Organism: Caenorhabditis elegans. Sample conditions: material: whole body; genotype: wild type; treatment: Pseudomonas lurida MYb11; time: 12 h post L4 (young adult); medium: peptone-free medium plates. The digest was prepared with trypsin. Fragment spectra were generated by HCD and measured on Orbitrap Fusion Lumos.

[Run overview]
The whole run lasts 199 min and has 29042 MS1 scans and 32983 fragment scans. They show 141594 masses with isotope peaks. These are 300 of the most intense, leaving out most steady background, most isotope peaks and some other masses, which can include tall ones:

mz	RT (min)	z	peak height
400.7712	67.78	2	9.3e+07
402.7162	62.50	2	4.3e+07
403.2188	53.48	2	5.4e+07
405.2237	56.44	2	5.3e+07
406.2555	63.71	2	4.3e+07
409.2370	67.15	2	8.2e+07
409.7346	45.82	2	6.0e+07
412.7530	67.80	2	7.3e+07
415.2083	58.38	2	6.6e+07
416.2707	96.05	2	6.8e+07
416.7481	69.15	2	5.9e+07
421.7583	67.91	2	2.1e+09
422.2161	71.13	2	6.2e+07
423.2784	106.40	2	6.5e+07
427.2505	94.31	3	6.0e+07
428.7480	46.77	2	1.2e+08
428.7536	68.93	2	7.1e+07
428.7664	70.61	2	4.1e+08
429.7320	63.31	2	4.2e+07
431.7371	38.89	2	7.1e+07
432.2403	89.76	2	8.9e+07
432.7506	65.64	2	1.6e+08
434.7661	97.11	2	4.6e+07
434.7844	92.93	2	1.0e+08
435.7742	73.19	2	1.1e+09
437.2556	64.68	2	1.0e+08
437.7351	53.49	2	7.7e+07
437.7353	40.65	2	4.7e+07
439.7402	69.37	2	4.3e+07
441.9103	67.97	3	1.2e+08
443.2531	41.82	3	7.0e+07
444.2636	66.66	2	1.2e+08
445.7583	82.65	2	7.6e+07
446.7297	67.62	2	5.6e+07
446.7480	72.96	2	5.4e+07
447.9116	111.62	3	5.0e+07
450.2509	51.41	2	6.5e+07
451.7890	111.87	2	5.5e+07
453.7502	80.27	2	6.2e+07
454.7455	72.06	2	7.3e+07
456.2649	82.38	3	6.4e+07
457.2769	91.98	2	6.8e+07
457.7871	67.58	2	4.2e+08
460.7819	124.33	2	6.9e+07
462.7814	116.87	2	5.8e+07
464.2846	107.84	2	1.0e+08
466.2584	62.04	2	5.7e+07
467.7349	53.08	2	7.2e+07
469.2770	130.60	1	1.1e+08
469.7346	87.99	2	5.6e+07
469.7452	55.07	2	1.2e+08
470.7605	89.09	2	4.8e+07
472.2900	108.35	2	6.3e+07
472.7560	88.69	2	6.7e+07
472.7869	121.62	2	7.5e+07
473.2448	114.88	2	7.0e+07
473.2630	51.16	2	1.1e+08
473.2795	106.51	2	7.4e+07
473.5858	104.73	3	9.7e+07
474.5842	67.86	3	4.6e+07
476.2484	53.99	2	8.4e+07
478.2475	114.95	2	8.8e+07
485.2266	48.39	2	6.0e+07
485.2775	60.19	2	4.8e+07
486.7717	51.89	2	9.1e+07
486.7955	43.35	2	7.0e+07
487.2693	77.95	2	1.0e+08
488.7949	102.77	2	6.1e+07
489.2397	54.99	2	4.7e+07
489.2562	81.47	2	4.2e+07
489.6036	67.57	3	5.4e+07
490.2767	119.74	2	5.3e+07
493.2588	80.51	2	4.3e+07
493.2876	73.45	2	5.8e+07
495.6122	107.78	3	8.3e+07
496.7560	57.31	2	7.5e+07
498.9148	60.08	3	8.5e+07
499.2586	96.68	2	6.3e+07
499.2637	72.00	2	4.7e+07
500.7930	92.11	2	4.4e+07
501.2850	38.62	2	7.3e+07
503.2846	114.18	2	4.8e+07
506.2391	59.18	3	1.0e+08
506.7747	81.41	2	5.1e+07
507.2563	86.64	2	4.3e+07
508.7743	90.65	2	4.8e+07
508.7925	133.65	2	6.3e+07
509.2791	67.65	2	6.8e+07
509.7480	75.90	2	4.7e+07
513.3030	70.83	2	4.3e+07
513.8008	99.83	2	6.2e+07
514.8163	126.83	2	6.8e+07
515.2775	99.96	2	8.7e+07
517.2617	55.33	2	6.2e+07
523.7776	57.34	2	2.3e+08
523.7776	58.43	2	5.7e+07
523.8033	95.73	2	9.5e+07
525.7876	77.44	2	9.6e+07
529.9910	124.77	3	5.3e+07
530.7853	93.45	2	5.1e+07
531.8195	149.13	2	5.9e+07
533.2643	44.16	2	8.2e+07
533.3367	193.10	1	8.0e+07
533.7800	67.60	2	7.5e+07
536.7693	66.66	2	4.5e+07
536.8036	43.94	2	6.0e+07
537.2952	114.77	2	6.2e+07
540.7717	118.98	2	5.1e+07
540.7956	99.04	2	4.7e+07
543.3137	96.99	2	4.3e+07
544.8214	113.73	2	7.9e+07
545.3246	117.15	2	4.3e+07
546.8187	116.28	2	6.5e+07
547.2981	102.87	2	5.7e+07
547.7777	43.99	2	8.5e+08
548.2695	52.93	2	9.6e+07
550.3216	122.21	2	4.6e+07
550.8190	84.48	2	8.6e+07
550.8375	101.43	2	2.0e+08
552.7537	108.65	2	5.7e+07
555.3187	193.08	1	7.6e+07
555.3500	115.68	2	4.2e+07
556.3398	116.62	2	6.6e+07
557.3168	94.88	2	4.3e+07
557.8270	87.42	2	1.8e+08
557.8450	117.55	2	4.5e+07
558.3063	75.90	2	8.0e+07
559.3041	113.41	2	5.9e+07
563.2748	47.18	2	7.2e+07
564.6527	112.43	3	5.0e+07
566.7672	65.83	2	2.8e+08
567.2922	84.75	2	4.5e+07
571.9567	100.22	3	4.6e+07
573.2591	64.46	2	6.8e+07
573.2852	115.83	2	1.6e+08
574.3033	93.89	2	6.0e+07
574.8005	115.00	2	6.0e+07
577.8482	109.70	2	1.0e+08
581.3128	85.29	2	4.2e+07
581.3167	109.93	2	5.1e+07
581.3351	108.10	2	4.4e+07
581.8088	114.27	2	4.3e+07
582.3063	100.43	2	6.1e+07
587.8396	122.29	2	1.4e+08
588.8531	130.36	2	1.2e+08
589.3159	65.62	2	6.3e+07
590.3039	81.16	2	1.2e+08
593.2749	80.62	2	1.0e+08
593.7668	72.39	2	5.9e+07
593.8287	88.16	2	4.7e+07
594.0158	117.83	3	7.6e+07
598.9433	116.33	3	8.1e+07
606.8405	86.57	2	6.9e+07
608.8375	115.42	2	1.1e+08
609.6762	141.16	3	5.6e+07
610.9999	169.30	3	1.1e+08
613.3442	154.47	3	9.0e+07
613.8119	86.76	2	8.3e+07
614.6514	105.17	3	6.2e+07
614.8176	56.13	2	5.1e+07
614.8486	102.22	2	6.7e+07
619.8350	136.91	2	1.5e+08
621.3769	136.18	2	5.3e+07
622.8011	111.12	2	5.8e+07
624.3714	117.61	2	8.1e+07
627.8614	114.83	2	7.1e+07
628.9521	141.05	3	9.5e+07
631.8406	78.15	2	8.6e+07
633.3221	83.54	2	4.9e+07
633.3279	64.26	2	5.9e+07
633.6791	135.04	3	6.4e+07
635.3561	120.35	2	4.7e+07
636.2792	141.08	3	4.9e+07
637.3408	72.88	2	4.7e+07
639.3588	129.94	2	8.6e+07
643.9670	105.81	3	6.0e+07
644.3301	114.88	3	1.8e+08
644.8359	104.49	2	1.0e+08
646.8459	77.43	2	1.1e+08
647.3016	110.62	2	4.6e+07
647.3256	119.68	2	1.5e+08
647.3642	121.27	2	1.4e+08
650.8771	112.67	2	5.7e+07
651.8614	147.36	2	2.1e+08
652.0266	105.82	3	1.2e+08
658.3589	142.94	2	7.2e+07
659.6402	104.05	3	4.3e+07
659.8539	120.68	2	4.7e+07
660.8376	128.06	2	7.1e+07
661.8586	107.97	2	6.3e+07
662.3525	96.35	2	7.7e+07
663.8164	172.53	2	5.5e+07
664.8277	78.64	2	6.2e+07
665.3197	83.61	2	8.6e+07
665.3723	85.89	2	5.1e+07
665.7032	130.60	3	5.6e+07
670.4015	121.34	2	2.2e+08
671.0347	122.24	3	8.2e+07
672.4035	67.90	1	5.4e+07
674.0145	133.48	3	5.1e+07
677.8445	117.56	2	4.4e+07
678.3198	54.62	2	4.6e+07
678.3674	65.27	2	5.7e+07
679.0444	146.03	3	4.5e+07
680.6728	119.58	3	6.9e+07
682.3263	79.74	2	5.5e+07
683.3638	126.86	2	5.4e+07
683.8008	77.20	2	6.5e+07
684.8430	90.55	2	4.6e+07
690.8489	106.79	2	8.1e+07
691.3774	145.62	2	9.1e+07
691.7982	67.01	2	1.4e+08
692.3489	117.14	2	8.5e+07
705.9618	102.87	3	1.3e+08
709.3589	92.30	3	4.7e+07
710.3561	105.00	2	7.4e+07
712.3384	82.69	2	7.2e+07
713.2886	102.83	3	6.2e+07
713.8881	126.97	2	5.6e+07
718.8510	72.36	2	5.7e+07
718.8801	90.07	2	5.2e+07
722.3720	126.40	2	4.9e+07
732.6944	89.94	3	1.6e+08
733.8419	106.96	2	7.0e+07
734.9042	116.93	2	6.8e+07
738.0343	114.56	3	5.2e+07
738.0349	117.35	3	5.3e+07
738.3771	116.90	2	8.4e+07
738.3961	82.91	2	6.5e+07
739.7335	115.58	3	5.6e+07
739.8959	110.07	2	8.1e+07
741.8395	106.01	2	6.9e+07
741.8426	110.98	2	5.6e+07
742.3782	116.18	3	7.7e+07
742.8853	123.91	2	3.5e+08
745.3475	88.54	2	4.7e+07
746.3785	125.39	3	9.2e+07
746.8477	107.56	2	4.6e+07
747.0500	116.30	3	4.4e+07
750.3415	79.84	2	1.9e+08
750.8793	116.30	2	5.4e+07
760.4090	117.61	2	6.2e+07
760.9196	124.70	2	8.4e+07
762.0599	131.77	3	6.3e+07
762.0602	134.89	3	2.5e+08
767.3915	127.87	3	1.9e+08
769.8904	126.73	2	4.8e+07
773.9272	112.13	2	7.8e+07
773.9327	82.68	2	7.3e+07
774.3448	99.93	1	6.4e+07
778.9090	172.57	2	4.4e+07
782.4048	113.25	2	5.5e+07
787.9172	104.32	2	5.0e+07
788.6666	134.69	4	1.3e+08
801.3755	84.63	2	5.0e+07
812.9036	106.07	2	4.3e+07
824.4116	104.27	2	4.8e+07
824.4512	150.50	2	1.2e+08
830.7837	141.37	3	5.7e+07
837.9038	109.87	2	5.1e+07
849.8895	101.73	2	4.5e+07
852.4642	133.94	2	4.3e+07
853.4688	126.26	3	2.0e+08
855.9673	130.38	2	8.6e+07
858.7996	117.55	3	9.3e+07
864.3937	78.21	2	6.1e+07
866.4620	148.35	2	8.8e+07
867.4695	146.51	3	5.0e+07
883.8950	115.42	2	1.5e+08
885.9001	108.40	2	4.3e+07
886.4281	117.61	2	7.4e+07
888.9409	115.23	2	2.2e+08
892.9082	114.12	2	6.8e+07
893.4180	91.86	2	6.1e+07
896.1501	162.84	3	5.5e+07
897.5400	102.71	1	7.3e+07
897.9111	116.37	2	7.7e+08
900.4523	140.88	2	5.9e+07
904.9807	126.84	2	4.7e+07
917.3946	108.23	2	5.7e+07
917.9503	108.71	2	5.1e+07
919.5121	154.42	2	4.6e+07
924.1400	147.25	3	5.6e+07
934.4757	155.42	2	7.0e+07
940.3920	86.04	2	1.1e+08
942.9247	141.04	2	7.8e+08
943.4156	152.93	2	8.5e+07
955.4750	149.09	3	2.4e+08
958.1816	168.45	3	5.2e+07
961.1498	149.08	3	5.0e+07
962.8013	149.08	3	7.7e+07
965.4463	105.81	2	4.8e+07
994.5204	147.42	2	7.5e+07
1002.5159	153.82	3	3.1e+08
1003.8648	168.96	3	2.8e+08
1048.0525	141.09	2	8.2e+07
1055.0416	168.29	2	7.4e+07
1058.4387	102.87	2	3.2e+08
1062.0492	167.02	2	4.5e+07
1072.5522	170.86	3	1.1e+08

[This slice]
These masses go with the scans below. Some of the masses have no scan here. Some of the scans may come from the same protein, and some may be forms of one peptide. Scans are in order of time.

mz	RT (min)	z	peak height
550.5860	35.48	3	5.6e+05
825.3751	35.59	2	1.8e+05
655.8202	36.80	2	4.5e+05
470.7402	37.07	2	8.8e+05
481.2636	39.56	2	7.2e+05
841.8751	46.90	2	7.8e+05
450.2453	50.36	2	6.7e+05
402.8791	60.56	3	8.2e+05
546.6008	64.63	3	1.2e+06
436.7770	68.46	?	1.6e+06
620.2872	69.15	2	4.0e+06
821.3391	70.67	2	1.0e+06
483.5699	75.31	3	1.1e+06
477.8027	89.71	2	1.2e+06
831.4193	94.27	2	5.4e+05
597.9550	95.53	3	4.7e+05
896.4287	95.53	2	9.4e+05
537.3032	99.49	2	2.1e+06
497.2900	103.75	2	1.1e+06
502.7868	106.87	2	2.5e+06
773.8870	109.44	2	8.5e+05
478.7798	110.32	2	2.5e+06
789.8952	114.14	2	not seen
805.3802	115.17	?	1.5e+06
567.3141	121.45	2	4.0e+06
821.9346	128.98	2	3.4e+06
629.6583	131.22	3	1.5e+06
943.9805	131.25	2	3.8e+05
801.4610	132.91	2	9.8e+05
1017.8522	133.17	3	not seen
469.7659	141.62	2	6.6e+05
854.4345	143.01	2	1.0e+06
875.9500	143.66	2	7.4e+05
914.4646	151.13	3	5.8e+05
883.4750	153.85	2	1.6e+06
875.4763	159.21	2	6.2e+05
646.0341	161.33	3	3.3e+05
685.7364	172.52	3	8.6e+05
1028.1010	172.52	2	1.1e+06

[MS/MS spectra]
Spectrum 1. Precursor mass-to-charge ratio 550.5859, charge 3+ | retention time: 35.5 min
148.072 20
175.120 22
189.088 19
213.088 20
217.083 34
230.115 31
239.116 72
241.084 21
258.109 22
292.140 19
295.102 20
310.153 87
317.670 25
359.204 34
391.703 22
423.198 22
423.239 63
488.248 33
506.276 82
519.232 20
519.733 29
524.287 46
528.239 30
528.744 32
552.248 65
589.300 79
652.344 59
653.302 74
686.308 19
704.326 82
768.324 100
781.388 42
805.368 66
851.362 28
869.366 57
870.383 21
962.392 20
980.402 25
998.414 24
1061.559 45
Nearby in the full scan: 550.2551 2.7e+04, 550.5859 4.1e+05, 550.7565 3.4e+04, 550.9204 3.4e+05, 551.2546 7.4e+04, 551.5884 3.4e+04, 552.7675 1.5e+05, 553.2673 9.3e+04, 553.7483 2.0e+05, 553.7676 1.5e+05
Proposed peptides: {"THAITQETDTETM(ox)R": "confident"}
Source protein: Intermediate filament protein ifa-1 (ifa-1, P90901)
Peaks accounted for:
768.324	y6
310.153	b3
506.276	b5-H2O
704.326	y6-CH4SO
589.300	y5-CH4SO
653.302	y5
239.116	b2
805.368	y7-CH4SO
552.248	y4
423.239	b4
652.344	b6
869.366	y7
524.287	b5
781.388	b7
217.083	int(TD)
359.204	y3-CH4SO
488.248	y4-CH4SO
230.115	int(TQ)
851.362	y7-H2O
317.670	b6-H2O^2
980.402	y8-H2O
998.414	y8
258.109	int(QE)
175.120	y1
189.088	int(TD-CO)
292.140	b3-H2O

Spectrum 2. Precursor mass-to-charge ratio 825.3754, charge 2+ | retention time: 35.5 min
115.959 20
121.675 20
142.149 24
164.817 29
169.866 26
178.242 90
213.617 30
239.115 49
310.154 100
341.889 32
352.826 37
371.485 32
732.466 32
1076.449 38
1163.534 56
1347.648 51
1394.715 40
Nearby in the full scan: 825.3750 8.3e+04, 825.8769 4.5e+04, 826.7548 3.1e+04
Proposed peptides: {"THAITQETDTETM(ox)R": "possible"}
Source protein: Intermediate filament protein ifa-1 (ifa-1, P90901), if the peptide is right
Peaks accounted for:
310.154	b3
239.115	b2

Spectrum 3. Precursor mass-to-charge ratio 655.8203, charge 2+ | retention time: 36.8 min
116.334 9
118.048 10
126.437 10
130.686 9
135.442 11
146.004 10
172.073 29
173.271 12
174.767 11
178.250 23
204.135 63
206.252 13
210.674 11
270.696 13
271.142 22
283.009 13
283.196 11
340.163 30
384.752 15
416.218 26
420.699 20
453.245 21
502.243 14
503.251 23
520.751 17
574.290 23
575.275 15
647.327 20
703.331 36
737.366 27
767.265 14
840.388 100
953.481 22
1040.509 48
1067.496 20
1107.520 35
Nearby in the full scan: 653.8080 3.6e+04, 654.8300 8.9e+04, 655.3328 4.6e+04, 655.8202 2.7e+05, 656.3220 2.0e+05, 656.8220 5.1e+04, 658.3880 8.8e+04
Proposed peptides: {"GNVSIHEASPDGK": "confident"}
Source protein: Intermediate filament protein ifa-1 (ifa-1, P90901)
Peaks accounted for:
840.388	y8
204.135	y2
1040.509	y10
703.331	y7
1107.520	b11
340.163	b4-H2O
172.073	b2
737.366	b7
416.218	y4
503.251	y5
574.290	y6
271.142	b3
953.481	y9
453.245	b5-H2O
420.699	y8^2
520.751	y10^2

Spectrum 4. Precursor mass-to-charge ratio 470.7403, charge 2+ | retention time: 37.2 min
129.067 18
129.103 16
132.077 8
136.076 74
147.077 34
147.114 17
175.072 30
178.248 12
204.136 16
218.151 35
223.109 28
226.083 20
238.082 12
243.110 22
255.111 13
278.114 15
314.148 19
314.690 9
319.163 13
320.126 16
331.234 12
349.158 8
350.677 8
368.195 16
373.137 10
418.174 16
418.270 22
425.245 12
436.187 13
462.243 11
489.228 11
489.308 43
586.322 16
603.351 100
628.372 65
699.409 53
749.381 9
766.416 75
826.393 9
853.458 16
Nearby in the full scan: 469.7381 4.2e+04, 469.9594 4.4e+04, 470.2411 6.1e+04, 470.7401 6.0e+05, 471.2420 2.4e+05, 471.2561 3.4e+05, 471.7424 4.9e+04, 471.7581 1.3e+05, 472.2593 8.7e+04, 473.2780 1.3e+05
Proposed peptides: {"SSYNASIAK": "confident"}
Source protein: Probable medium-chain specific acyl-CoA dehydrogenase 10, mitochondrial (acdh-10, Q22347)
Peaks accounted for:
603.351	y6
766.416	y7
136.076	immonium Y
489.308	y5
218.151	y2
147.077	a2
175.072	b2
418.270	y4
147.114	y1
129.103	y1-H2O
853.458	y8
320.126	b3-H2O
586.322	y6-NH3
278.114	int(YN)
436.187	int(SYNA)
331.234	y3
749.381	y7-NH3
Probable co-eluting peptide: NQAPIVDGK [z=2] - y2 204.136, b2 243.110, b3 314.148, y3 319.163, y6 628.372, y7 699.409

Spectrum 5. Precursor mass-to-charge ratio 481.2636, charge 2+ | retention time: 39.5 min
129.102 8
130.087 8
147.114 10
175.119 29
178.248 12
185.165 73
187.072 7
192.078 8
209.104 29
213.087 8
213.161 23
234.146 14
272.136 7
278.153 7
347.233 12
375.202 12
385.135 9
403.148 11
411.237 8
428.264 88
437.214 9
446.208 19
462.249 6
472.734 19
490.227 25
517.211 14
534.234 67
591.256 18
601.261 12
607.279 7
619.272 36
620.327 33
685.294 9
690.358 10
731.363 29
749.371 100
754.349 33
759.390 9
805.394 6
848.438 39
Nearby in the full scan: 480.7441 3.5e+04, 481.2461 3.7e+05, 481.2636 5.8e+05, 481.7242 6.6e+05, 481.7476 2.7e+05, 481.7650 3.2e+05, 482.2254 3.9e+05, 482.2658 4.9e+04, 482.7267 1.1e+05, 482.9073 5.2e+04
Proposed peptides: {"IVESGEISK": "confident"}
Source protein: Uncharacterized protein C05D11.1 (C05D11.1, P48053)
Peaks accounted for:
749.371	y7
185.165	a2
848.438	y8
620.327	y6
731.363	y7-H2O
213.161	b2
234.146	y2
347.233	y3
403.148	int(ESGE)
147.114	y1
129.102	y1-H2O
130.087	y1-NH3

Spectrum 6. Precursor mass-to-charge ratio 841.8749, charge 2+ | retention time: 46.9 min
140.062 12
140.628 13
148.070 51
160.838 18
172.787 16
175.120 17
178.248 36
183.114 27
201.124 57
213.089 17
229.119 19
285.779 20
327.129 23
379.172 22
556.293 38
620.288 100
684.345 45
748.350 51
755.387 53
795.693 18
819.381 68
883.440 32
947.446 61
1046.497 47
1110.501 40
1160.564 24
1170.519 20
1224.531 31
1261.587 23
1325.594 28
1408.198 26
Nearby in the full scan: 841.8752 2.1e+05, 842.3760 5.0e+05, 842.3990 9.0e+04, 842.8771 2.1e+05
Proposed peptides: {"EVETNYQAQGPSGM(ox)R": "confident"}
Source protein: DUF19 domain-containing protein (nspg-13, Q95Y28)
Peaks accounted for:
620.288	y6
819.381	y8
947.446	y9
201.124	a2
755.387	y8-CH4SO
748.350	y7
684.345	y7-CH4SO
1110.501	y10
883.440	y9-CH4SO
1224.531	y11
1325.594	y12
379.172	y3
229.119	b2
175.120	y1

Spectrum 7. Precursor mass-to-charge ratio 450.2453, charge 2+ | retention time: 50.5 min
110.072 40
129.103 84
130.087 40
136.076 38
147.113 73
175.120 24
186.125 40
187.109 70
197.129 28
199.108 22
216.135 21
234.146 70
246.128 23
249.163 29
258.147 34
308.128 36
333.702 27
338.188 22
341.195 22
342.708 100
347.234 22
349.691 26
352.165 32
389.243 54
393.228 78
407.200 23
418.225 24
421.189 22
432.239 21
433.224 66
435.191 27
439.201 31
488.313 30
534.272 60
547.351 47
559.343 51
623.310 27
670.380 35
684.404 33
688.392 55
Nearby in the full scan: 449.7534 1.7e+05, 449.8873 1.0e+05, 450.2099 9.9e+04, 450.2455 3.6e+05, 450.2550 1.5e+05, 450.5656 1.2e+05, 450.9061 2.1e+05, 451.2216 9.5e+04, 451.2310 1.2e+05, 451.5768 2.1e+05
Proposed peptides: {"NPEAVLEK": "confident"}
Source protein: Uncharacterized protein C05D11.1 (C05D11.1, P48053)
Peaks accounted for:
129.103	y1-H2O
393.228	y7^2
147.113	y1
688.392	y6
389.243	y3
559.343	y5
130.087	y1-NH3
670.380	y6-H2O
258.147	y2-H2O
488.313	y4

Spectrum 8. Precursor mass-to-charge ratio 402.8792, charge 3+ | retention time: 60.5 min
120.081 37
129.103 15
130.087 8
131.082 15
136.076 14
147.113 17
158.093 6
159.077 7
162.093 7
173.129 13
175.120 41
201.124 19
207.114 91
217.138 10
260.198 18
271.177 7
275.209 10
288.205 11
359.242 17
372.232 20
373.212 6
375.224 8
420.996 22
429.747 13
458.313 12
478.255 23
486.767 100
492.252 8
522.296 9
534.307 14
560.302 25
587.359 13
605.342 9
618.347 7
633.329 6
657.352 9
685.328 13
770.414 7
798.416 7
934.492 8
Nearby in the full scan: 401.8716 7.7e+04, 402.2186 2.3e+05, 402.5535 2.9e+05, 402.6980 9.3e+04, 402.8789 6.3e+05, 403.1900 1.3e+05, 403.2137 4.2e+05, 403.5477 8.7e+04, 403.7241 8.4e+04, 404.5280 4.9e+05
Proposed peptides: {"SFNDREVAIR": "confident"}
Source protein: DUF4362 domain-containing protein (y62h9a.4, Q9XWT4)
Peaks accounted for:
486.767	y8^2
207.114	a2
175.120	y1
120.081	immonium F
560.302	y9^2
478.255	y8-NH3^2
372.232	y6^2
359.242	y3
429.747	y7^2
587.359	y5
458.313	y4
288.205	y2
271.177	y2-NH3
158.093	y1-NH3

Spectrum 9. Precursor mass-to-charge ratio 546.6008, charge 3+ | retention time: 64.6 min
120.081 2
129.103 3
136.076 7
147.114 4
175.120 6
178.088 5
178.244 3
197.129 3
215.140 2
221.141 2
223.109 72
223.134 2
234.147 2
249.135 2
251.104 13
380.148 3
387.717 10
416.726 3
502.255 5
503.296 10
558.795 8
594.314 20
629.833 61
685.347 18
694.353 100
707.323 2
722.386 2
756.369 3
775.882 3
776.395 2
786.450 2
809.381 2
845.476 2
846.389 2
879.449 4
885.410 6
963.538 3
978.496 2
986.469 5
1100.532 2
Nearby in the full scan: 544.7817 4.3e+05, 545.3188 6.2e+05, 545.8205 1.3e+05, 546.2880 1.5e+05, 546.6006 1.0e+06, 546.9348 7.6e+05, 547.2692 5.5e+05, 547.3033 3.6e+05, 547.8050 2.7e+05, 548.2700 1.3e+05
Proposed peptides: {"SYEAALNDRDSQIR": "confident"}
Source protein: Intermediate filament protein ifa-1 (ifa-1, P90901)
Peaks accounted for:
694.353	y12^2
223.109	a2
629.833	y11^2
594.314	y10^2
685.347	y12-H2O^2
251.104	b2
503.296	y4
387.717	y6^2
558.795	y9^2
136.076	immonium Y
175.120	y1
502.255	y8^2
986.469	y8-NH3
380.148	b3
775.882	y13^2

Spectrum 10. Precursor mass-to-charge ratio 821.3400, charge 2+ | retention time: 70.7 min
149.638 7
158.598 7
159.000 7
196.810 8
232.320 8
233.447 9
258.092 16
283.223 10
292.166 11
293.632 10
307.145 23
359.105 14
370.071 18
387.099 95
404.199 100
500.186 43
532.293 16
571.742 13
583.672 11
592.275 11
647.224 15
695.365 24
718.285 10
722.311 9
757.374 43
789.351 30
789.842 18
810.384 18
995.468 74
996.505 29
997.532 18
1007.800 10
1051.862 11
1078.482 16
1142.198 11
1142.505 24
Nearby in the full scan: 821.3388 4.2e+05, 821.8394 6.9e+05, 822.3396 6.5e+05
Proposed peptides: {"C(cam)N(-nh3)ELM(ox)GQDYKPC(cam)K": "likely"}
Source protein: Cytochrome oxidase c subunit VIb (cox-6b, Q9BL34), if the peptide is right
Peaks accounted for:
404.199	y3
387.099	b3
995.468	y8
500.186	b4
789.351	parent-CH4SO^2
1142.505	y9
695.365	y5
307.145	y2
370.071	b3-NH3
810.384	y6
258.092	int(PC(cam))
532.293	y4
647.224	b5
359.105	a3
292.166	int(YK)

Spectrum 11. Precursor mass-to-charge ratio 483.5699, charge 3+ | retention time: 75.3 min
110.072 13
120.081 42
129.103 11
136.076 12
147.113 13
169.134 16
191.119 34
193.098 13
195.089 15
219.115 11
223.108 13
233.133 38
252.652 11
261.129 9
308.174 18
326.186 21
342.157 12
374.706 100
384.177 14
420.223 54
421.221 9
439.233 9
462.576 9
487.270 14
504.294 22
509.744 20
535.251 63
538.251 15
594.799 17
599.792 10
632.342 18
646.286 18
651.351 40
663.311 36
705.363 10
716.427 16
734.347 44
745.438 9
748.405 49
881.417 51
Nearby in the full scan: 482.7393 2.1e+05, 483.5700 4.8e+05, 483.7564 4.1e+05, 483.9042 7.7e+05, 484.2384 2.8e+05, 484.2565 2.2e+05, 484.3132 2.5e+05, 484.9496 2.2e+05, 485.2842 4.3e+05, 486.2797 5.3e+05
Proposed peptides: {"M(ox)LLGHFAQN(deam)GTSR": "confident"}
Source protein: Probable medium-chain specific acyl-CoA dehydrogenase 10, mitochondrial (acdh-10, Q22347)
Peaks accounted for:
535.251	y5
420.223	y4
881.417	y8
734.347	y7
120.081	immonium F
233.133	a2
663.311	y6
191.119	int(FA-CO)
504.294	b5-CH4SO
509.744	y9^2
308.174	int(LGH)
646.286	y6-NH3
594.799	y11^2
538.251	y10^2
195.089	int(GH)
110.072	immonium H
342.157	int(GHF)
219.115	int(FA)
261.129	b2

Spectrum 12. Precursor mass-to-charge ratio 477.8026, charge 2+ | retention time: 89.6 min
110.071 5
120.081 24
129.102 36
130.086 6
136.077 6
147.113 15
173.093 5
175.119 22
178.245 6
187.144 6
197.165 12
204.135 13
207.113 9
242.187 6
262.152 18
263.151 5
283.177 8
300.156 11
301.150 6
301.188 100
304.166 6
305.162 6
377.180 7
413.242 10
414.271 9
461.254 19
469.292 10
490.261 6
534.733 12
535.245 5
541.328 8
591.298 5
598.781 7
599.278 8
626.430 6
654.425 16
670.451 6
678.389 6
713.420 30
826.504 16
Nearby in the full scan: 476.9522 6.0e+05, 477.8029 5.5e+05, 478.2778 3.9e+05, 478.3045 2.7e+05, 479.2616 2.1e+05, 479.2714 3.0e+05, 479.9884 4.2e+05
Proposed peptides: {"KLADLLPGK": "confident"}
Source protein: DNaJ domain (Prokaryotic heat shock protein) (dnj-12, O45502)
Peaks accounted for:
301.188	y3
129.102	y1-H2O
713.420	y7
654.425	b6
826.504	y8
147.113	y1
204.135	y2
300.156	int(LAD)
469.292	parent-NH3^2
413.242	int(LADL)
414.271	y4
283.177	y3-H2O
242.187	b2
130.086	y1-NH3

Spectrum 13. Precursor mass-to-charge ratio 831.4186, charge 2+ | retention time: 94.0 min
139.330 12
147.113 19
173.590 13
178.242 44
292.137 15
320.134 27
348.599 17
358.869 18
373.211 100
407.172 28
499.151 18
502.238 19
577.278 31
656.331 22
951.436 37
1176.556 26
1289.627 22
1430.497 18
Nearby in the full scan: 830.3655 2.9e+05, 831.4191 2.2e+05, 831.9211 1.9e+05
Proposed peptides: {"(pyro)-QAHSLGLM(ox)NPQIPEK": "confident"}
Source protein: Probable medium-chain specific acyl-CoA dehydrogenase 10, mitochondrial (acdh-10, Q22347)
Peaks accounted for:
373.211	y3
951.436	b9
577.278	b6
407.172	b4
320.134	b3
1176.556	b11
1289.627	b12
147.113	y1
502.238	b5-H2O
292.137	a3

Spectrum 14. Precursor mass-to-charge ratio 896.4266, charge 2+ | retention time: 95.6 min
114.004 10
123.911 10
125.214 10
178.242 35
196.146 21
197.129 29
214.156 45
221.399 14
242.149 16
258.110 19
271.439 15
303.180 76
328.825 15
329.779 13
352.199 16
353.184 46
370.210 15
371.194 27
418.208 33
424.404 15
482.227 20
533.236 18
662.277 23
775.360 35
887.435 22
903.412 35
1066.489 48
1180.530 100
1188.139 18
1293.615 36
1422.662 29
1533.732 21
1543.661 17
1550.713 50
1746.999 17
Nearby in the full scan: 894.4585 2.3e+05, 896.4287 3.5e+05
Proposed peptides: {"QIQELNYQLEDDQR": "confident"}
Source protein: Intermediate filament protein ifa-1 (ifa-1, P90901)
Peaks accounted for:
1180.530	y9
303.180	y2
1550.713	y12
1066.489	y8
353.184	b3-NH3
214.156	a2
1293.615	y10
775.360	y6
903.412	y7
418.208	y3
1422.662	y11
371.194	int(IQE)
662.277	y5
887.435	parent-H2O^2
482.227	b4-NH3
258.110	int(QE)
533.236	y4
242.149	b2
352.199	b3-H2O
370.210	b3

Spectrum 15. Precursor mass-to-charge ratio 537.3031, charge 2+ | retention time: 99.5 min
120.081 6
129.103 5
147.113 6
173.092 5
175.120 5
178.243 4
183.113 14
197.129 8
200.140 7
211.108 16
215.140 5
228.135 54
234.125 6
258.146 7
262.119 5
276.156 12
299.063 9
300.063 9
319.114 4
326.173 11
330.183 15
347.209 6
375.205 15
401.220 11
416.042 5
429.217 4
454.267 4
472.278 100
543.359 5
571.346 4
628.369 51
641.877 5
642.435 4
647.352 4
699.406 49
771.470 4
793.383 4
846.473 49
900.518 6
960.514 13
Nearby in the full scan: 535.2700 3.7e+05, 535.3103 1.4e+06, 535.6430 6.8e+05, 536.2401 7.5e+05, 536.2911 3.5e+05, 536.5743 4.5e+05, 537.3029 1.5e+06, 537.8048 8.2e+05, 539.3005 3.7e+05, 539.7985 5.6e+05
Proposed peptides: {"LNFAGVPVEK": "confident"}
Source protein: Uncharacterized protein C05D11.1 (C05D11.1, P48053)
Peaks accounted for:
472.278	y4
228.135	b2
628.369	y6
846.473	y8
699.406	y7
211.108	b2-NH3
375.205	b3
960.514	y9
276.156	y2
326.173	int(PVE)
197.129	int(VP)
200.140	a2
258.146	y2-H2O
147.113	y1
120.081	immonium F
234.125	int(NF-CO)
347.209	a3
262.119	int(NF)
129.103	y1-H2O
571.346	y5
429.217	b4-NH3
454.267	y4-H2O

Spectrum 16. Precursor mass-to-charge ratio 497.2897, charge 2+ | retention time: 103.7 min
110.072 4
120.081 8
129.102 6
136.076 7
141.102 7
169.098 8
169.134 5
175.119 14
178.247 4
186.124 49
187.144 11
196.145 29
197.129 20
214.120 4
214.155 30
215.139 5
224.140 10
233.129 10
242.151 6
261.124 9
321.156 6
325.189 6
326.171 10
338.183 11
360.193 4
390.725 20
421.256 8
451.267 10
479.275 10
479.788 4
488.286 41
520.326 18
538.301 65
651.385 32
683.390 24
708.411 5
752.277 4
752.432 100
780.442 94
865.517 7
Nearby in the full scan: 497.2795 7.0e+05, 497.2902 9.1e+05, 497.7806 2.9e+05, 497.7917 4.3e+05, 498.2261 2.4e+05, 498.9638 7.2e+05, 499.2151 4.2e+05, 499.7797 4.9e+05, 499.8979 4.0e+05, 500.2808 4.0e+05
Proposed peptides: {"QITLSLYR": "confident"}
Source protein: Uncharacterized protein C05D11.1 (C05D11.1, P48053)
Peaks accounted for:
752.432	y6
538.301	y4
488.286	parent-H2O^2
651.385	y5
214.155	a2
197.129	int(IT-H2O)
175.119	y1
187.144	int(IT-CO)
338.183	y2
451.267	y3
326.171	b3-NH3
224.140	b2-H2O
865.517	y7
136.076	immonium Y
242.151	b2
321.156	y2-NH3
325.189	b3-H2O
215.139	int(IT)
Probable co-eluting peptide: NVPYVFVR [z=2] - b2 214.120, y3 421.256, y4 520.326, y5 683.390, y6 780.442

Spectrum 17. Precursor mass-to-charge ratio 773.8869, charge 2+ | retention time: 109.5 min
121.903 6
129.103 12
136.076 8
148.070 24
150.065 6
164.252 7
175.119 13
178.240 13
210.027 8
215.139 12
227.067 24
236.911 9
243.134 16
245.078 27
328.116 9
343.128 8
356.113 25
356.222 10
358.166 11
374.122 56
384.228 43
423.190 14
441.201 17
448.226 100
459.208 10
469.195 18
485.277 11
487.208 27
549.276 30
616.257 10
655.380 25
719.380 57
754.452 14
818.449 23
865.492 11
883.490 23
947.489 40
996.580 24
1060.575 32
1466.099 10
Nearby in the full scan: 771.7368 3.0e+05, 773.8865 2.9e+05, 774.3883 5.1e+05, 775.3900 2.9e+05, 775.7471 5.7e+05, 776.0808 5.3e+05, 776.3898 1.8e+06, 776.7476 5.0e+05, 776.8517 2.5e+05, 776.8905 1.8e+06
Proposed peptides: {"EDEIIEVGITPGM(ox)K": "confident"}
Source protein: DNaJ domain (Prokaryotic heat shock protein) (dnj-12, O45502)
Peaks accounted for:
448.226	y4
719.380	y7
374.122	b3
384.228	y4-CH4SO
947.489	y9
1060.575	y10
549.276	y5
245.078	b2
487.208	b4
356.113	b3-H2O
655.380	y7-CH4SO
227.067	b2-H2O
996.580	y10-CH4SO
883.490	y9-CH4SO
818.449	y8
469.195	b4-H2O
243.134	int(EI)
754.452	y8-CH4SO
129.103	y1-H2O
215.139	int(IT)
485.277	y5-CH4SO
358.166	int(DEI)
459.208	a4
356.222	int(EII)

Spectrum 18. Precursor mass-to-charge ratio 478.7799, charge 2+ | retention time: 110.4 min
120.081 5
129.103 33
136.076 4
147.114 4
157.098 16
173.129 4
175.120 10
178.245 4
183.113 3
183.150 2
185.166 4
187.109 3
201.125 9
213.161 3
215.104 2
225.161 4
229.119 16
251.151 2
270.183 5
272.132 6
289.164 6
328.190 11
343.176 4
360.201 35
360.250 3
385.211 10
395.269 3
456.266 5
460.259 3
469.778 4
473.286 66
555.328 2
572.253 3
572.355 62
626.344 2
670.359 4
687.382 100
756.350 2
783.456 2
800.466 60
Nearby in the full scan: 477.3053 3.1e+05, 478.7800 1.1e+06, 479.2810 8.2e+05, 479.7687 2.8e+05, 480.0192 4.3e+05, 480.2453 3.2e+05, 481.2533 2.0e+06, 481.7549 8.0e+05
Proposed peptides: {"GVLDVIANR": "confident"}
Source protein: Uncharacterized protein C05D11.1 (C05D11.1, P48053)
Peaks accounted for:
687.382	y6
473.286	y4
572.355	y5
800.466	y7
360.201	y3
129.103	a2
157.098	b2
229.119	int(LD)
328.190	int(VLD)
175.120	y1
385.211	b4
201.125	int(LD-CO)
289.164	y2
270.183	b3
343.176	y3-NH3
185.166	int(VL-CO)
670.359	y6-NH3
469.778	parent-H2O^2
213.161	int(VL)
187.109	int(DV-CO)
555.328	y5-NH3
215.104	int(DV)

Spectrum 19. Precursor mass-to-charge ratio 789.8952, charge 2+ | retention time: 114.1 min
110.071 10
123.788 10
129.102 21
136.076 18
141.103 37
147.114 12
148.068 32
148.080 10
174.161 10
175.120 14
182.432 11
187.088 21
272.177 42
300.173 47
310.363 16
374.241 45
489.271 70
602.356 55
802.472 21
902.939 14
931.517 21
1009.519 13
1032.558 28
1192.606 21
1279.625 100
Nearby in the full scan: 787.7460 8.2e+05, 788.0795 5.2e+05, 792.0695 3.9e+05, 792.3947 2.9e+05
Proposed peptides: {"LWSC(cam)TETVLN(deam)GGIK": "confident"}
Source protein: Uncharacterized protein C05D11.1 (C05D11.1, P48053)
Peaks accounted for:
1279.625	y12
489.271	y5
602.356	y6
300.173	b2
374.241	y4
272.177	a2
1032.558	y10
1192.606	y11
129.102	y1-H2O
931.517	y9
802.472	y8
147.114	y1

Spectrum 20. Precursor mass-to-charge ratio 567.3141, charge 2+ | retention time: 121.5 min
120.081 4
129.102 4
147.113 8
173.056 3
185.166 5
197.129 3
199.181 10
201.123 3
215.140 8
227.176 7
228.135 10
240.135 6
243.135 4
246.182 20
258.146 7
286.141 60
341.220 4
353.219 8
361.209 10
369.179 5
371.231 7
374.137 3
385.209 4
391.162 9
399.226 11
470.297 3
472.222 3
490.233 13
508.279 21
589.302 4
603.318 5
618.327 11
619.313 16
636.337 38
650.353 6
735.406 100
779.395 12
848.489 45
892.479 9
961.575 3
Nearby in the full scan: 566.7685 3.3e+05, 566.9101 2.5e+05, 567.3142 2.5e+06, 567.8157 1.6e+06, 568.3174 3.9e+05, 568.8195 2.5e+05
Proposed peptides: {"GDLLVQFDVK": "confident"}
Source protein: DNaJ domain (Prokaryotic heat shock protein) (dnj-12, O45502)
Peaks accounted for:
735.406	y6
286.141	b3
848.489	y7
636.337	y5
508.279	y4
246.182	y2
619.313	y5-NH3
490.233	int(VQFD)
399.226	b4
618.327	y5-H2O
361.209	y3
228.135	int(VQ)
199.181	int(LL-CO)
391.162	int(QFD)
147.113	y1
227.176	int(LL)
258.146	a3
371.231	a4
341.220	int(LVQ)
120.081	immonium F
129.102	y1-H2O
173.056	b2
961.575	y8

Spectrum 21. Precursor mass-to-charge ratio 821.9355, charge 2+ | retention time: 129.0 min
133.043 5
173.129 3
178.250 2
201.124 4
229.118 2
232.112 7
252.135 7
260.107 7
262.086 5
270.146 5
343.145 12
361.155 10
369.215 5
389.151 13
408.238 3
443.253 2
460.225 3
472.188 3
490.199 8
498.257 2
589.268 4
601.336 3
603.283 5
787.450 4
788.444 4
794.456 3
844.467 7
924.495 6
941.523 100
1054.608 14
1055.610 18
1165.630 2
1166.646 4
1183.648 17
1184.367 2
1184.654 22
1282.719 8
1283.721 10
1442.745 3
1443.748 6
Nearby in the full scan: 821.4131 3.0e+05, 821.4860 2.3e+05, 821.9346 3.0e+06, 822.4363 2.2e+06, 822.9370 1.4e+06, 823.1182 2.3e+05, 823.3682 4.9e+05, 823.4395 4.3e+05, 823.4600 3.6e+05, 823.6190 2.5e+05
Proposed peptides: {"VTC(cam)VELPGPRPLTGF": "confident"}
Source protein: DUF4362 domain-containing protein (y62h9a.4, Q9XWT4)
Peaks accounted for:
941.523	y9
1184.654	y11 isotope
1055.610	y10 isotope
1183.648	y11
1054.608	y10
389.151	int(C(cam)VE)
343.145	b3-H2O
1283.721	y12 isotope
361.155	b3
490.199	int(TC(cam)VE)
1282.719	y12
260.107	int(C(cam)V)
232.112	int(C(cam)V-CO)
252.135	int(PGP)
844.467	y8
924.495	y9-NH3
133.043	immonium C(cam)
262.086	int(TC(cam))
369.215	int(PLTG)
589.268	b5
787.450	y7
201.124	b2
408.238	int(PGPR)
1442.745	y13
460.225	b4
173.129	a2
229.118	int(VE)
1165.630	y11-H2O

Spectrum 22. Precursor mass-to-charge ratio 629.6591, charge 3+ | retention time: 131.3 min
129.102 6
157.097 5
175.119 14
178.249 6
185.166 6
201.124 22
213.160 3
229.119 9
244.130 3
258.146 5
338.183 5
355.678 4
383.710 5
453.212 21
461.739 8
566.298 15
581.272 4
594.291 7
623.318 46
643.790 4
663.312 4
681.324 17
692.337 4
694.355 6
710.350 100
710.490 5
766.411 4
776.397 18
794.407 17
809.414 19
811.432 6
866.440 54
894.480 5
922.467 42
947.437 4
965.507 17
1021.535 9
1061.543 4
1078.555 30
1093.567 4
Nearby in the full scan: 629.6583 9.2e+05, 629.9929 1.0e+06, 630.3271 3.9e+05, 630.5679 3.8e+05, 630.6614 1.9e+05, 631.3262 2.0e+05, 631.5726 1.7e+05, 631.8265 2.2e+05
Proposed peptides: {"DLIDHSIQVGVSGLYDR": "confident"}
Source protein: Uncharacterized protein C05D11.1 (C05D11.1, P48053)
Peaks accounted for:
710.350	y6
866.440	y8
623.318	y5
922.467	b8
1078.555	b10
201.124	a2
453.212	y3
809.414	y7
776.397	b7-H2O
681.324	b6
794.407	b7
965.507	y9
566.298	y4
175.119	y1
229.119	b2
1021.535	b9
461.739	b8^2
594.291	b5
129.102	int(VG-CO)
338.183	int(HSI)
258.146	int(SGL)
157.097	int(VG)
663.312	b6-H2O
692.337	y6-H2O
766.411	a7
355.678	y6^2
1093.567	y10
244.130	int(GVS)

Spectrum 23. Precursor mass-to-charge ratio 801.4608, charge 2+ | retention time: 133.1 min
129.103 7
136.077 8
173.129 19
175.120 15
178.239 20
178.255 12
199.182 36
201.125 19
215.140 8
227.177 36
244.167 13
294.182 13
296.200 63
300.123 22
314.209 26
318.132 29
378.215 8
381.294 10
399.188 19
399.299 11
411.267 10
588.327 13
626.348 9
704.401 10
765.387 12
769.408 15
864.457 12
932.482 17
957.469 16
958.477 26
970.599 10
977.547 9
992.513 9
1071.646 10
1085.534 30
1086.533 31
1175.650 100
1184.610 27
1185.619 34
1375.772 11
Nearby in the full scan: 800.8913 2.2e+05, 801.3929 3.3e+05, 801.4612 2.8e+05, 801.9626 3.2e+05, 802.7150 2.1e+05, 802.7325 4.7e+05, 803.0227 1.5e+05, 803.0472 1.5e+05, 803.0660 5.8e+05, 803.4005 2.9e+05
Proposed peptides: {"ILSIPTIVTEQYPK": "confident"}
Source protein: Isochorismatase domain-containing protein 1 (marb-1, Q20062)
Peaks accounted for:
1175.650	y10
296.200	b3-H2O
227.177	b2
199.182	a2
314.209	b3
173.129	int(LS-CO)
201.125	int(LS)
588.327	y10^2
244.167	y2
765.387	y6
864.457	y7
1375.772	y12
411.267	int(LSIP)
977.547	y8
136.077	immonium Y
215.140	int(TI)
129.103	y1-H2O

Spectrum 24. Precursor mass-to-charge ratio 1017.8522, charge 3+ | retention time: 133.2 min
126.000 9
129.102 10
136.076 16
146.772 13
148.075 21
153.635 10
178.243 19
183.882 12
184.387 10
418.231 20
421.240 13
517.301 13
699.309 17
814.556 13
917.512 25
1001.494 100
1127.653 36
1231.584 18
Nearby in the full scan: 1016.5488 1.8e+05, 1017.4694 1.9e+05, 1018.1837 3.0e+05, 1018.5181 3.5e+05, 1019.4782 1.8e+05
Proposed peptides: {"KYLGALAAEPIIASYC(cam)VTEPGAGSDVN(deam)GVK": "possible"}
Source protein: Probable medium-chain specific acyl-CoA dehydrogenase 10, mitochondrial (acdh-10, Q22347), if the peptide is right
Peaks accounted for:
1001.494	y11
1127.653	b11
917.512	b9
418.231	y4
1231.584	y13
136.076	immonium Y
517.301	y5
129.102	y1-H2O

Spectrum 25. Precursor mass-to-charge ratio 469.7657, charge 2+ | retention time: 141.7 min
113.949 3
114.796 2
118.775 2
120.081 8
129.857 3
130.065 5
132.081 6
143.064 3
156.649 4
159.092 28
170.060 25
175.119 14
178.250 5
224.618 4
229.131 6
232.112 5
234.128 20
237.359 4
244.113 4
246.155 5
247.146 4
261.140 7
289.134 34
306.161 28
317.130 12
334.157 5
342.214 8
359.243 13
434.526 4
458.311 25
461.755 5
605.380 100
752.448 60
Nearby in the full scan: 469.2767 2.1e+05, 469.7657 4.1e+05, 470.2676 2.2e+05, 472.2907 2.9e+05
Proposed peptides: {"WFFVLAR": "confident"}
Source protein: Probable medium-chain specific acyl-CoA dehydrogenase 10, mitochondrial (acdh-10, Q22347)
Peaks accounted for:
605.380	y5
752.448	y6
159.092	immonium W
306.161	a2
458.311	y4
175.119	y1
359.243	y3
120.081	immonium F
342.214	y3-NH3
229.131	y2-NH3
334.157	b2
246.155	y2
247.146	int(FV)

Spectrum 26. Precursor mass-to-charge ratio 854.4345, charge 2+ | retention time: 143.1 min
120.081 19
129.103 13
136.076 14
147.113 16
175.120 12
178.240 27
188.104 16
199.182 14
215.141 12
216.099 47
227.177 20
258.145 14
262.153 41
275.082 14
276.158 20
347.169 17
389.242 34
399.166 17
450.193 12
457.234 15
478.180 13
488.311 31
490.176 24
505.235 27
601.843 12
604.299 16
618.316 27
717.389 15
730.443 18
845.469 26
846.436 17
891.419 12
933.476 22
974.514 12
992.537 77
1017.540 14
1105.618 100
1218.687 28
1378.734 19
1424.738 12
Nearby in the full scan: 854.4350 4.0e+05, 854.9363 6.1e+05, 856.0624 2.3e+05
Proposed peptides: {"NTNC(cam)ILFDELVLEK": "confident"}
Source protein: Uncharacterized protein C05D11.1 (C05D11.1, P48053)
Peaks accounted for:
1105.618	y9
992.537	y8
216.099	b2
389.242	y3
488.311	y4
1218.687	y10
505.235	int(LFDE)
845.469	y7
490.176	b4
227.177	int(IL)
276.158	y2
1378.734	y11
120.081	immonium F
730.443	y6
147.113	y1
188.104	a2
457.234	int(DELV)
275.082	int(NC(cam))
258.145	y2-H2O
199.182	int(IL-CO)
129.103	y1-H2O
974.514	y8-H2O

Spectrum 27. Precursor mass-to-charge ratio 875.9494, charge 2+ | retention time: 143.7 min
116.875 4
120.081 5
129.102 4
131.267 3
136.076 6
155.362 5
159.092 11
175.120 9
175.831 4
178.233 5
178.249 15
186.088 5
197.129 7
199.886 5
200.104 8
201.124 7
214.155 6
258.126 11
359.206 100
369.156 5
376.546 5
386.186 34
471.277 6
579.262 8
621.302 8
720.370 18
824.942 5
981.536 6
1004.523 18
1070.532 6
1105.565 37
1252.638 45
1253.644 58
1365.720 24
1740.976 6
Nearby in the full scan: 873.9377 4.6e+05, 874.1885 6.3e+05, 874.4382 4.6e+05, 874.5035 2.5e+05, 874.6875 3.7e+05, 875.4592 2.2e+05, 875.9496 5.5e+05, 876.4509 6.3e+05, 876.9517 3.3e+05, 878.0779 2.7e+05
Proposed peptides: {"WAQIFTQGVVFDPSR": "confident"}
Source protein: Uncharacterized protein C05D11.1 (C05D11.1, P48053)
Peaks accounted for:
359.206	y3
1253.644	y11 isotope
1252.638	y11
1105.565	y10
386.186	b3
1365.720	y12
720.370	y6
1004.523	y9
159.092	immonium W
258.126	b2
175.120	y1
621.302	y5
200.104	int(AQ)
186.088	int(QG)
120.081	immonium F
369.156	b3-NH3

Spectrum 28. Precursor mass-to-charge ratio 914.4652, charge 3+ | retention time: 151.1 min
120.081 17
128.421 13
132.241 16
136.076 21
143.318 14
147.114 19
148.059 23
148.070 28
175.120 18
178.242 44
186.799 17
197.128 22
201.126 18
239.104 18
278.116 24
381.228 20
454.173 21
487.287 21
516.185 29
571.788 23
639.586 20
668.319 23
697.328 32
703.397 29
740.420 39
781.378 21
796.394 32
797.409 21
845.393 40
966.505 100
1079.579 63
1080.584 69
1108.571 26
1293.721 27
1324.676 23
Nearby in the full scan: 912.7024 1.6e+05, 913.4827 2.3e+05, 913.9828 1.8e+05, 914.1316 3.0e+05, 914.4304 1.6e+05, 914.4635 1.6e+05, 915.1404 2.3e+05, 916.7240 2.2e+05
Proposed peptides: {"QM(ox)EQAGAILTTSEATILGLVGGSDHPK with an M+1 precursor": "probable"}
Source protein: Isochorismatase domain-containing protein 1 (marb-1, Q20062)
Peaks accounted for:
966.505	y10
1080.584	y11 isotope
1079.579	y11
845.393	b8
697.328	y7
796.394	y8
516.185	b4-NH3
1293.721	y13
381.228	y3
147.114	y1

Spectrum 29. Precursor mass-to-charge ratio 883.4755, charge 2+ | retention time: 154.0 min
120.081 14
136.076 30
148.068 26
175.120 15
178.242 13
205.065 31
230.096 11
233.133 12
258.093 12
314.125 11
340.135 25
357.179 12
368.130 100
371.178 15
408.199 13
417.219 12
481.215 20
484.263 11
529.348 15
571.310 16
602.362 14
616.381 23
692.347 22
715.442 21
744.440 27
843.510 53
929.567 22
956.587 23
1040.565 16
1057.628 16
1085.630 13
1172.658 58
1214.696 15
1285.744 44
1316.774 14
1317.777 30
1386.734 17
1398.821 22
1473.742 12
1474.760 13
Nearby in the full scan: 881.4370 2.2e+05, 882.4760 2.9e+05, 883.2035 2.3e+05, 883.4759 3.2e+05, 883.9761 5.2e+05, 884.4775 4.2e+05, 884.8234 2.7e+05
Proposed peptides: {"M(ox)GYLIDQTILNELVK": "confident"}
Source protein: Uncharacterized protein C05D11.1 (C05D11.1, P48053)
Peaks accounted for:
368.130	b3
1172.658	y10
1285.744	y11
205.065	b2
136.076	immonium Y
340.135	a3
1398.821	y12
929.567	y8
715.442	y6
481.215	b4
1057.628	y9
602.362	y5
417.219	b4-CH4SO
357.179	int(IDQ)
Probable co-eluting peptide: M(ox)IFGQVPC(cam)LLSGDEEIVQSGAIIR [z=3] - y1 175.120, b3 408.199, y5 529.348, y6 616.381, b6 692.347, y7 744.440, y8 843.510, y9 956.587, y13 1386.734

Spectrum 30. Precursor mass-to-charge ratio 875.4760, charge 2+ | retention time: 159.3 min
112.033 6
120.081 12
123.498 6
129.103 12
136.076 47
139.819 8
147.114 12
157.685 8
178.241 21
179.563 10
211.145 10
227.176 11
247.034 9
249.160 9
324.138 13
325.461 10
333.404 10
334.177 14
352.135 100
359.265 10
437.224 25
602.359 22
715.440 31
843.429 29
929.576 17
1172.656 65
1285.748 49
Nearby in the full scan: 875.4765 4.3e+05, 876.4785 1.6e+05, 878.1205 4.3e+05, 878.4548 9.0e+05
Against scan 29, the neutral mass is about 16.00 Da lighter. The peaks in common include scan 29's y5, y6, y8, y10 and y11. Shifted by that mass: scan 29's b3 to 352.135.
Proposed peptides: {"MGYLIDQTILNELVK": "confident"}
Source protein: Uncharacterized protein C05D11.1 (C05D11.1, P48053)
Peaks accounted for:
352.135	b3
1172.656	y10
1285.748	y11
136.076	immonium Y
715.440	y6
602.359	y5
929.576	y8
334.177	int(GYL)
324.138	a3
129.103	y1-H2O
147.114	y1
227.176	int(LI)
359.265	y3

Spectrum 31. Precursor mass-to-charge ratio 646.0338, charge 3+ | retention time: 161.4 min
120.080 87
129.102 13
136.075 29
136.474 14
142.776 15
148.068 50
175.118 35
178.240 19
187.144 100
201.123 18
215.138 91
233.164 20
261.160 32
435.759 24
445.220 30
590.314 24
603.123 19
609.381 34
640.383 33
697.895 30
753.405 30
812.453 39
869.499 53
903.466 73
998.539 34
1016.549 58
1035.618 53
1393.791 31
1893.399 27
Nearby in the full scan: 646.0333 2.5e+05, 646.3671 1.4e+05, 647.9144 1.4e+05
Proposed peptides: none found

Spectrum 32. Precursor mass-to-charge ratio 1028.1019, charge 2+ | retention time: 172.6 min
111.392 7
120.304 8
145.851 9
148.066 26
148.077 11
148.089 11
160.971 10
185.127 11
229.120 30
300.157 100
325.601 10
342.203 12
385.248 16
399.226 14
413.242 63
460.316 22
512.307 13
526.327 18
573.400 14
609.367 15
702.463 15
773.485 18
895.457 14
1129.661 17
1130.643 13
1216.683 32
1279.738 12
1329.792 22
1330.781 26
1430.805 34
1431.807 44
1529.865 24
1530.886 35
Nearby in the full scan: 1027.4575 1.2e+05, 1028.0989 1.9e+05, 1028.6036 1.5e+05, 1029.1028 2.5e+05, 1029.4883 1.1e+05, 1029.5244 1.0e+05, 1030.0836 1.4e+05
Proposed peptides: {"IDALLVTLSNLEAEISLLK": "confident"}
Source protein: Intermediate filament protein ifa-1 (ifa-1, P90901)
Peaks accounted for:
300.157	b3
413.242	b4
1216.683	y11
229.120	b2
460.316	y4
773.485	y7
526.327	b5
1129.661	y10
385.248	a4
573.400	y5

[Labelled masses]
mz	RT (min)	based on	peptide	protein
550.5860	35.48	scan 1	THAITQETDTETM(ox)R	ifa-1
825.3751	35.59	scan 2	THAITQETDTETM(ox)R (uncertain)	ifa-1, if the peptide is right
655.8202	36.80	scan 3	GNVSIHEASPDGK	ifa-1
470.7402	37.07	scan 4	SSYNASIAK	acdh-10
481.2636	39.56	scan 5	IVESGEISK	C05D11.1
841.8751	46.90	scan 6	EVETNYQAQGPSGM(ox)R	nspg-13
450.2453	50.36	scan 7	NPEAVLEK	C05D11.1
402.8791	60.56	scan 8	SFNDREVAIR	y62h9a.4
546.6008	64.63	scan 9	SYEAALNDRDSQIR	ifa-1
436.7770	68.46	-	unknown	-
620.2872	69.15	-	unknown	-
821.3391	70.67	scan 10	C(cam)N(-nh3)ELM(ox)GQDYKPC(cam)K (uncertain)	cox-6b, if the peptide is right
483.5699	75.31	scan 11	M(ox)LLGHFAQN(deam)GTSR	acdh-10
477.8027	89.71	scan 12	KLADLLPGK	dnj-12
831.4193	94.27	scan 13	(pyro)-QAHSLGLM(ox)NPQIPEK	acdh-10
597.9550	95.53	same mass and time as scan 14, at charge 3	QIQELNYQLEDDQR	ifa-1
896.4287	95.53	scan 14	QIQELNYQLEDDQR	ifa-1
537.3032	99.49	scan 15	LNFAGVPVEK	C05D11.1
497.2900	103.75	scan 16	QITLSLYR	C05D11.1
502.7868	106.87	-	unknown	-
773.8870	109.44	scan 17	EDEIIEVGITPGM(ox)K	dnj-12
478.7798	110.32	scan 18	GVLDVIANR	C05D11.1
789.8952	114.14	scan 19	LWSC(cam)TETVLN(deam)GGIK	C05D11.1
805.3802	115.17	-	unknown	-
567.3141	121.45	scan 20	GDLLVQFDVK	dnj-12
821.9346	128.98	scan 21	VTC(cam)VELPGPRPLTGF	y62h9a.4
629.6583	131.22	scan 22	DLIDHSIQVGVSGLYDR	C05D11.1
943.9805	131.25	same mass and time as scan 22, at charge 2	DLIDHSIQVGVSGLYDR	C05D11.1
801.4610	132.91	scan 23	ILSIPTIVTEQYPK	marb-1
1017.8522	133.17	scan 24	KYLGALAAEPIIASYC(cam)VTEPGAGSDVN(deam)GVK (uncertain)	acdh-10, if the peptide is right
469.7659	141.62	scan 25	WFFVLAR	acdh-10
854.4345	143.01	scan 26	NTNC(cam)ILFDELVLEK	C05D11.1
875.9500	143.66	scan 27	WAQIFTQGVVFDPSR	C05D11.1
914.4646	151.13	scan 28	QM(ox)EQAGAILTTSEATILGLVGGSDHPK with an M+1 precursor	marb-1
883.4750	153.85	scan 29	M(ox)GYLIDQTILNELVK	C05D11.1
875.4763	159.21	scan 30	MGYLIDQTILNELVK	C05D11.1
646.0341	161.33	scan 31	unknown	-
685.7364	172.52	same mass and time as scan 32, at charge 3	IDALLVTLSNLEAEISLLK	ifa-1
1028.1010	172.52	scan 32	IDALLVTLSNLEAEISLLK	ifa-1

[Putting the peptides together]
- Scans 1, 3, 9, 14 and 32: 5 peptides of Intermediate filament protein ifa-1 (ifa-1, P90901). These scans cover residues 172-190, 354-381, 434-447 and 465-477 of its 575 residues. Scan 2 may belong here too.
- Scans 4, 11, 13 and 25: 4 peptides of Probable medium-chain specific acyl-CoA dehydrogenase 10, mitochondrial (acdh-10, Q22347). These scans cover residues 70-84, 190-196, 340-348 and 404-416 of its 417 residues. Scan 24 may belong here too.
- Scans 5, 7, 15, 16, 18, 19, 22, 26, 27, 29 and 30: 10 peptides of Uncharacterized protein C05D11.1 (C05D11.1, P48053). These scans cover residues 6-19, 77-85, 338-347, 374-388, 608-624, 643-657, 692-705, 717-724, 856-863 and 881-889 of its 995 residues.
- Scans 8 and 21: 2 peptides of DUF4362 domain-containing protein (y62h9a.4, Q9XWT4). These scans cover residues 187-196 and 198-212 of its 212 residues.
- Scans 12, 17 and 20: 3 peptides of DNaJ domain (Prokaryotic heat shock protein) (dnj-12, O45502). These scans cover residues 205-218, 320-329 and 341-349 of its 402 residues.
- Scans 23 and 28: 2 peptides of Isochorismatase domain-containing protein 1 (marb-1, Q20062). These scans cover residues 49-62 and 150-176 of its 199 residues.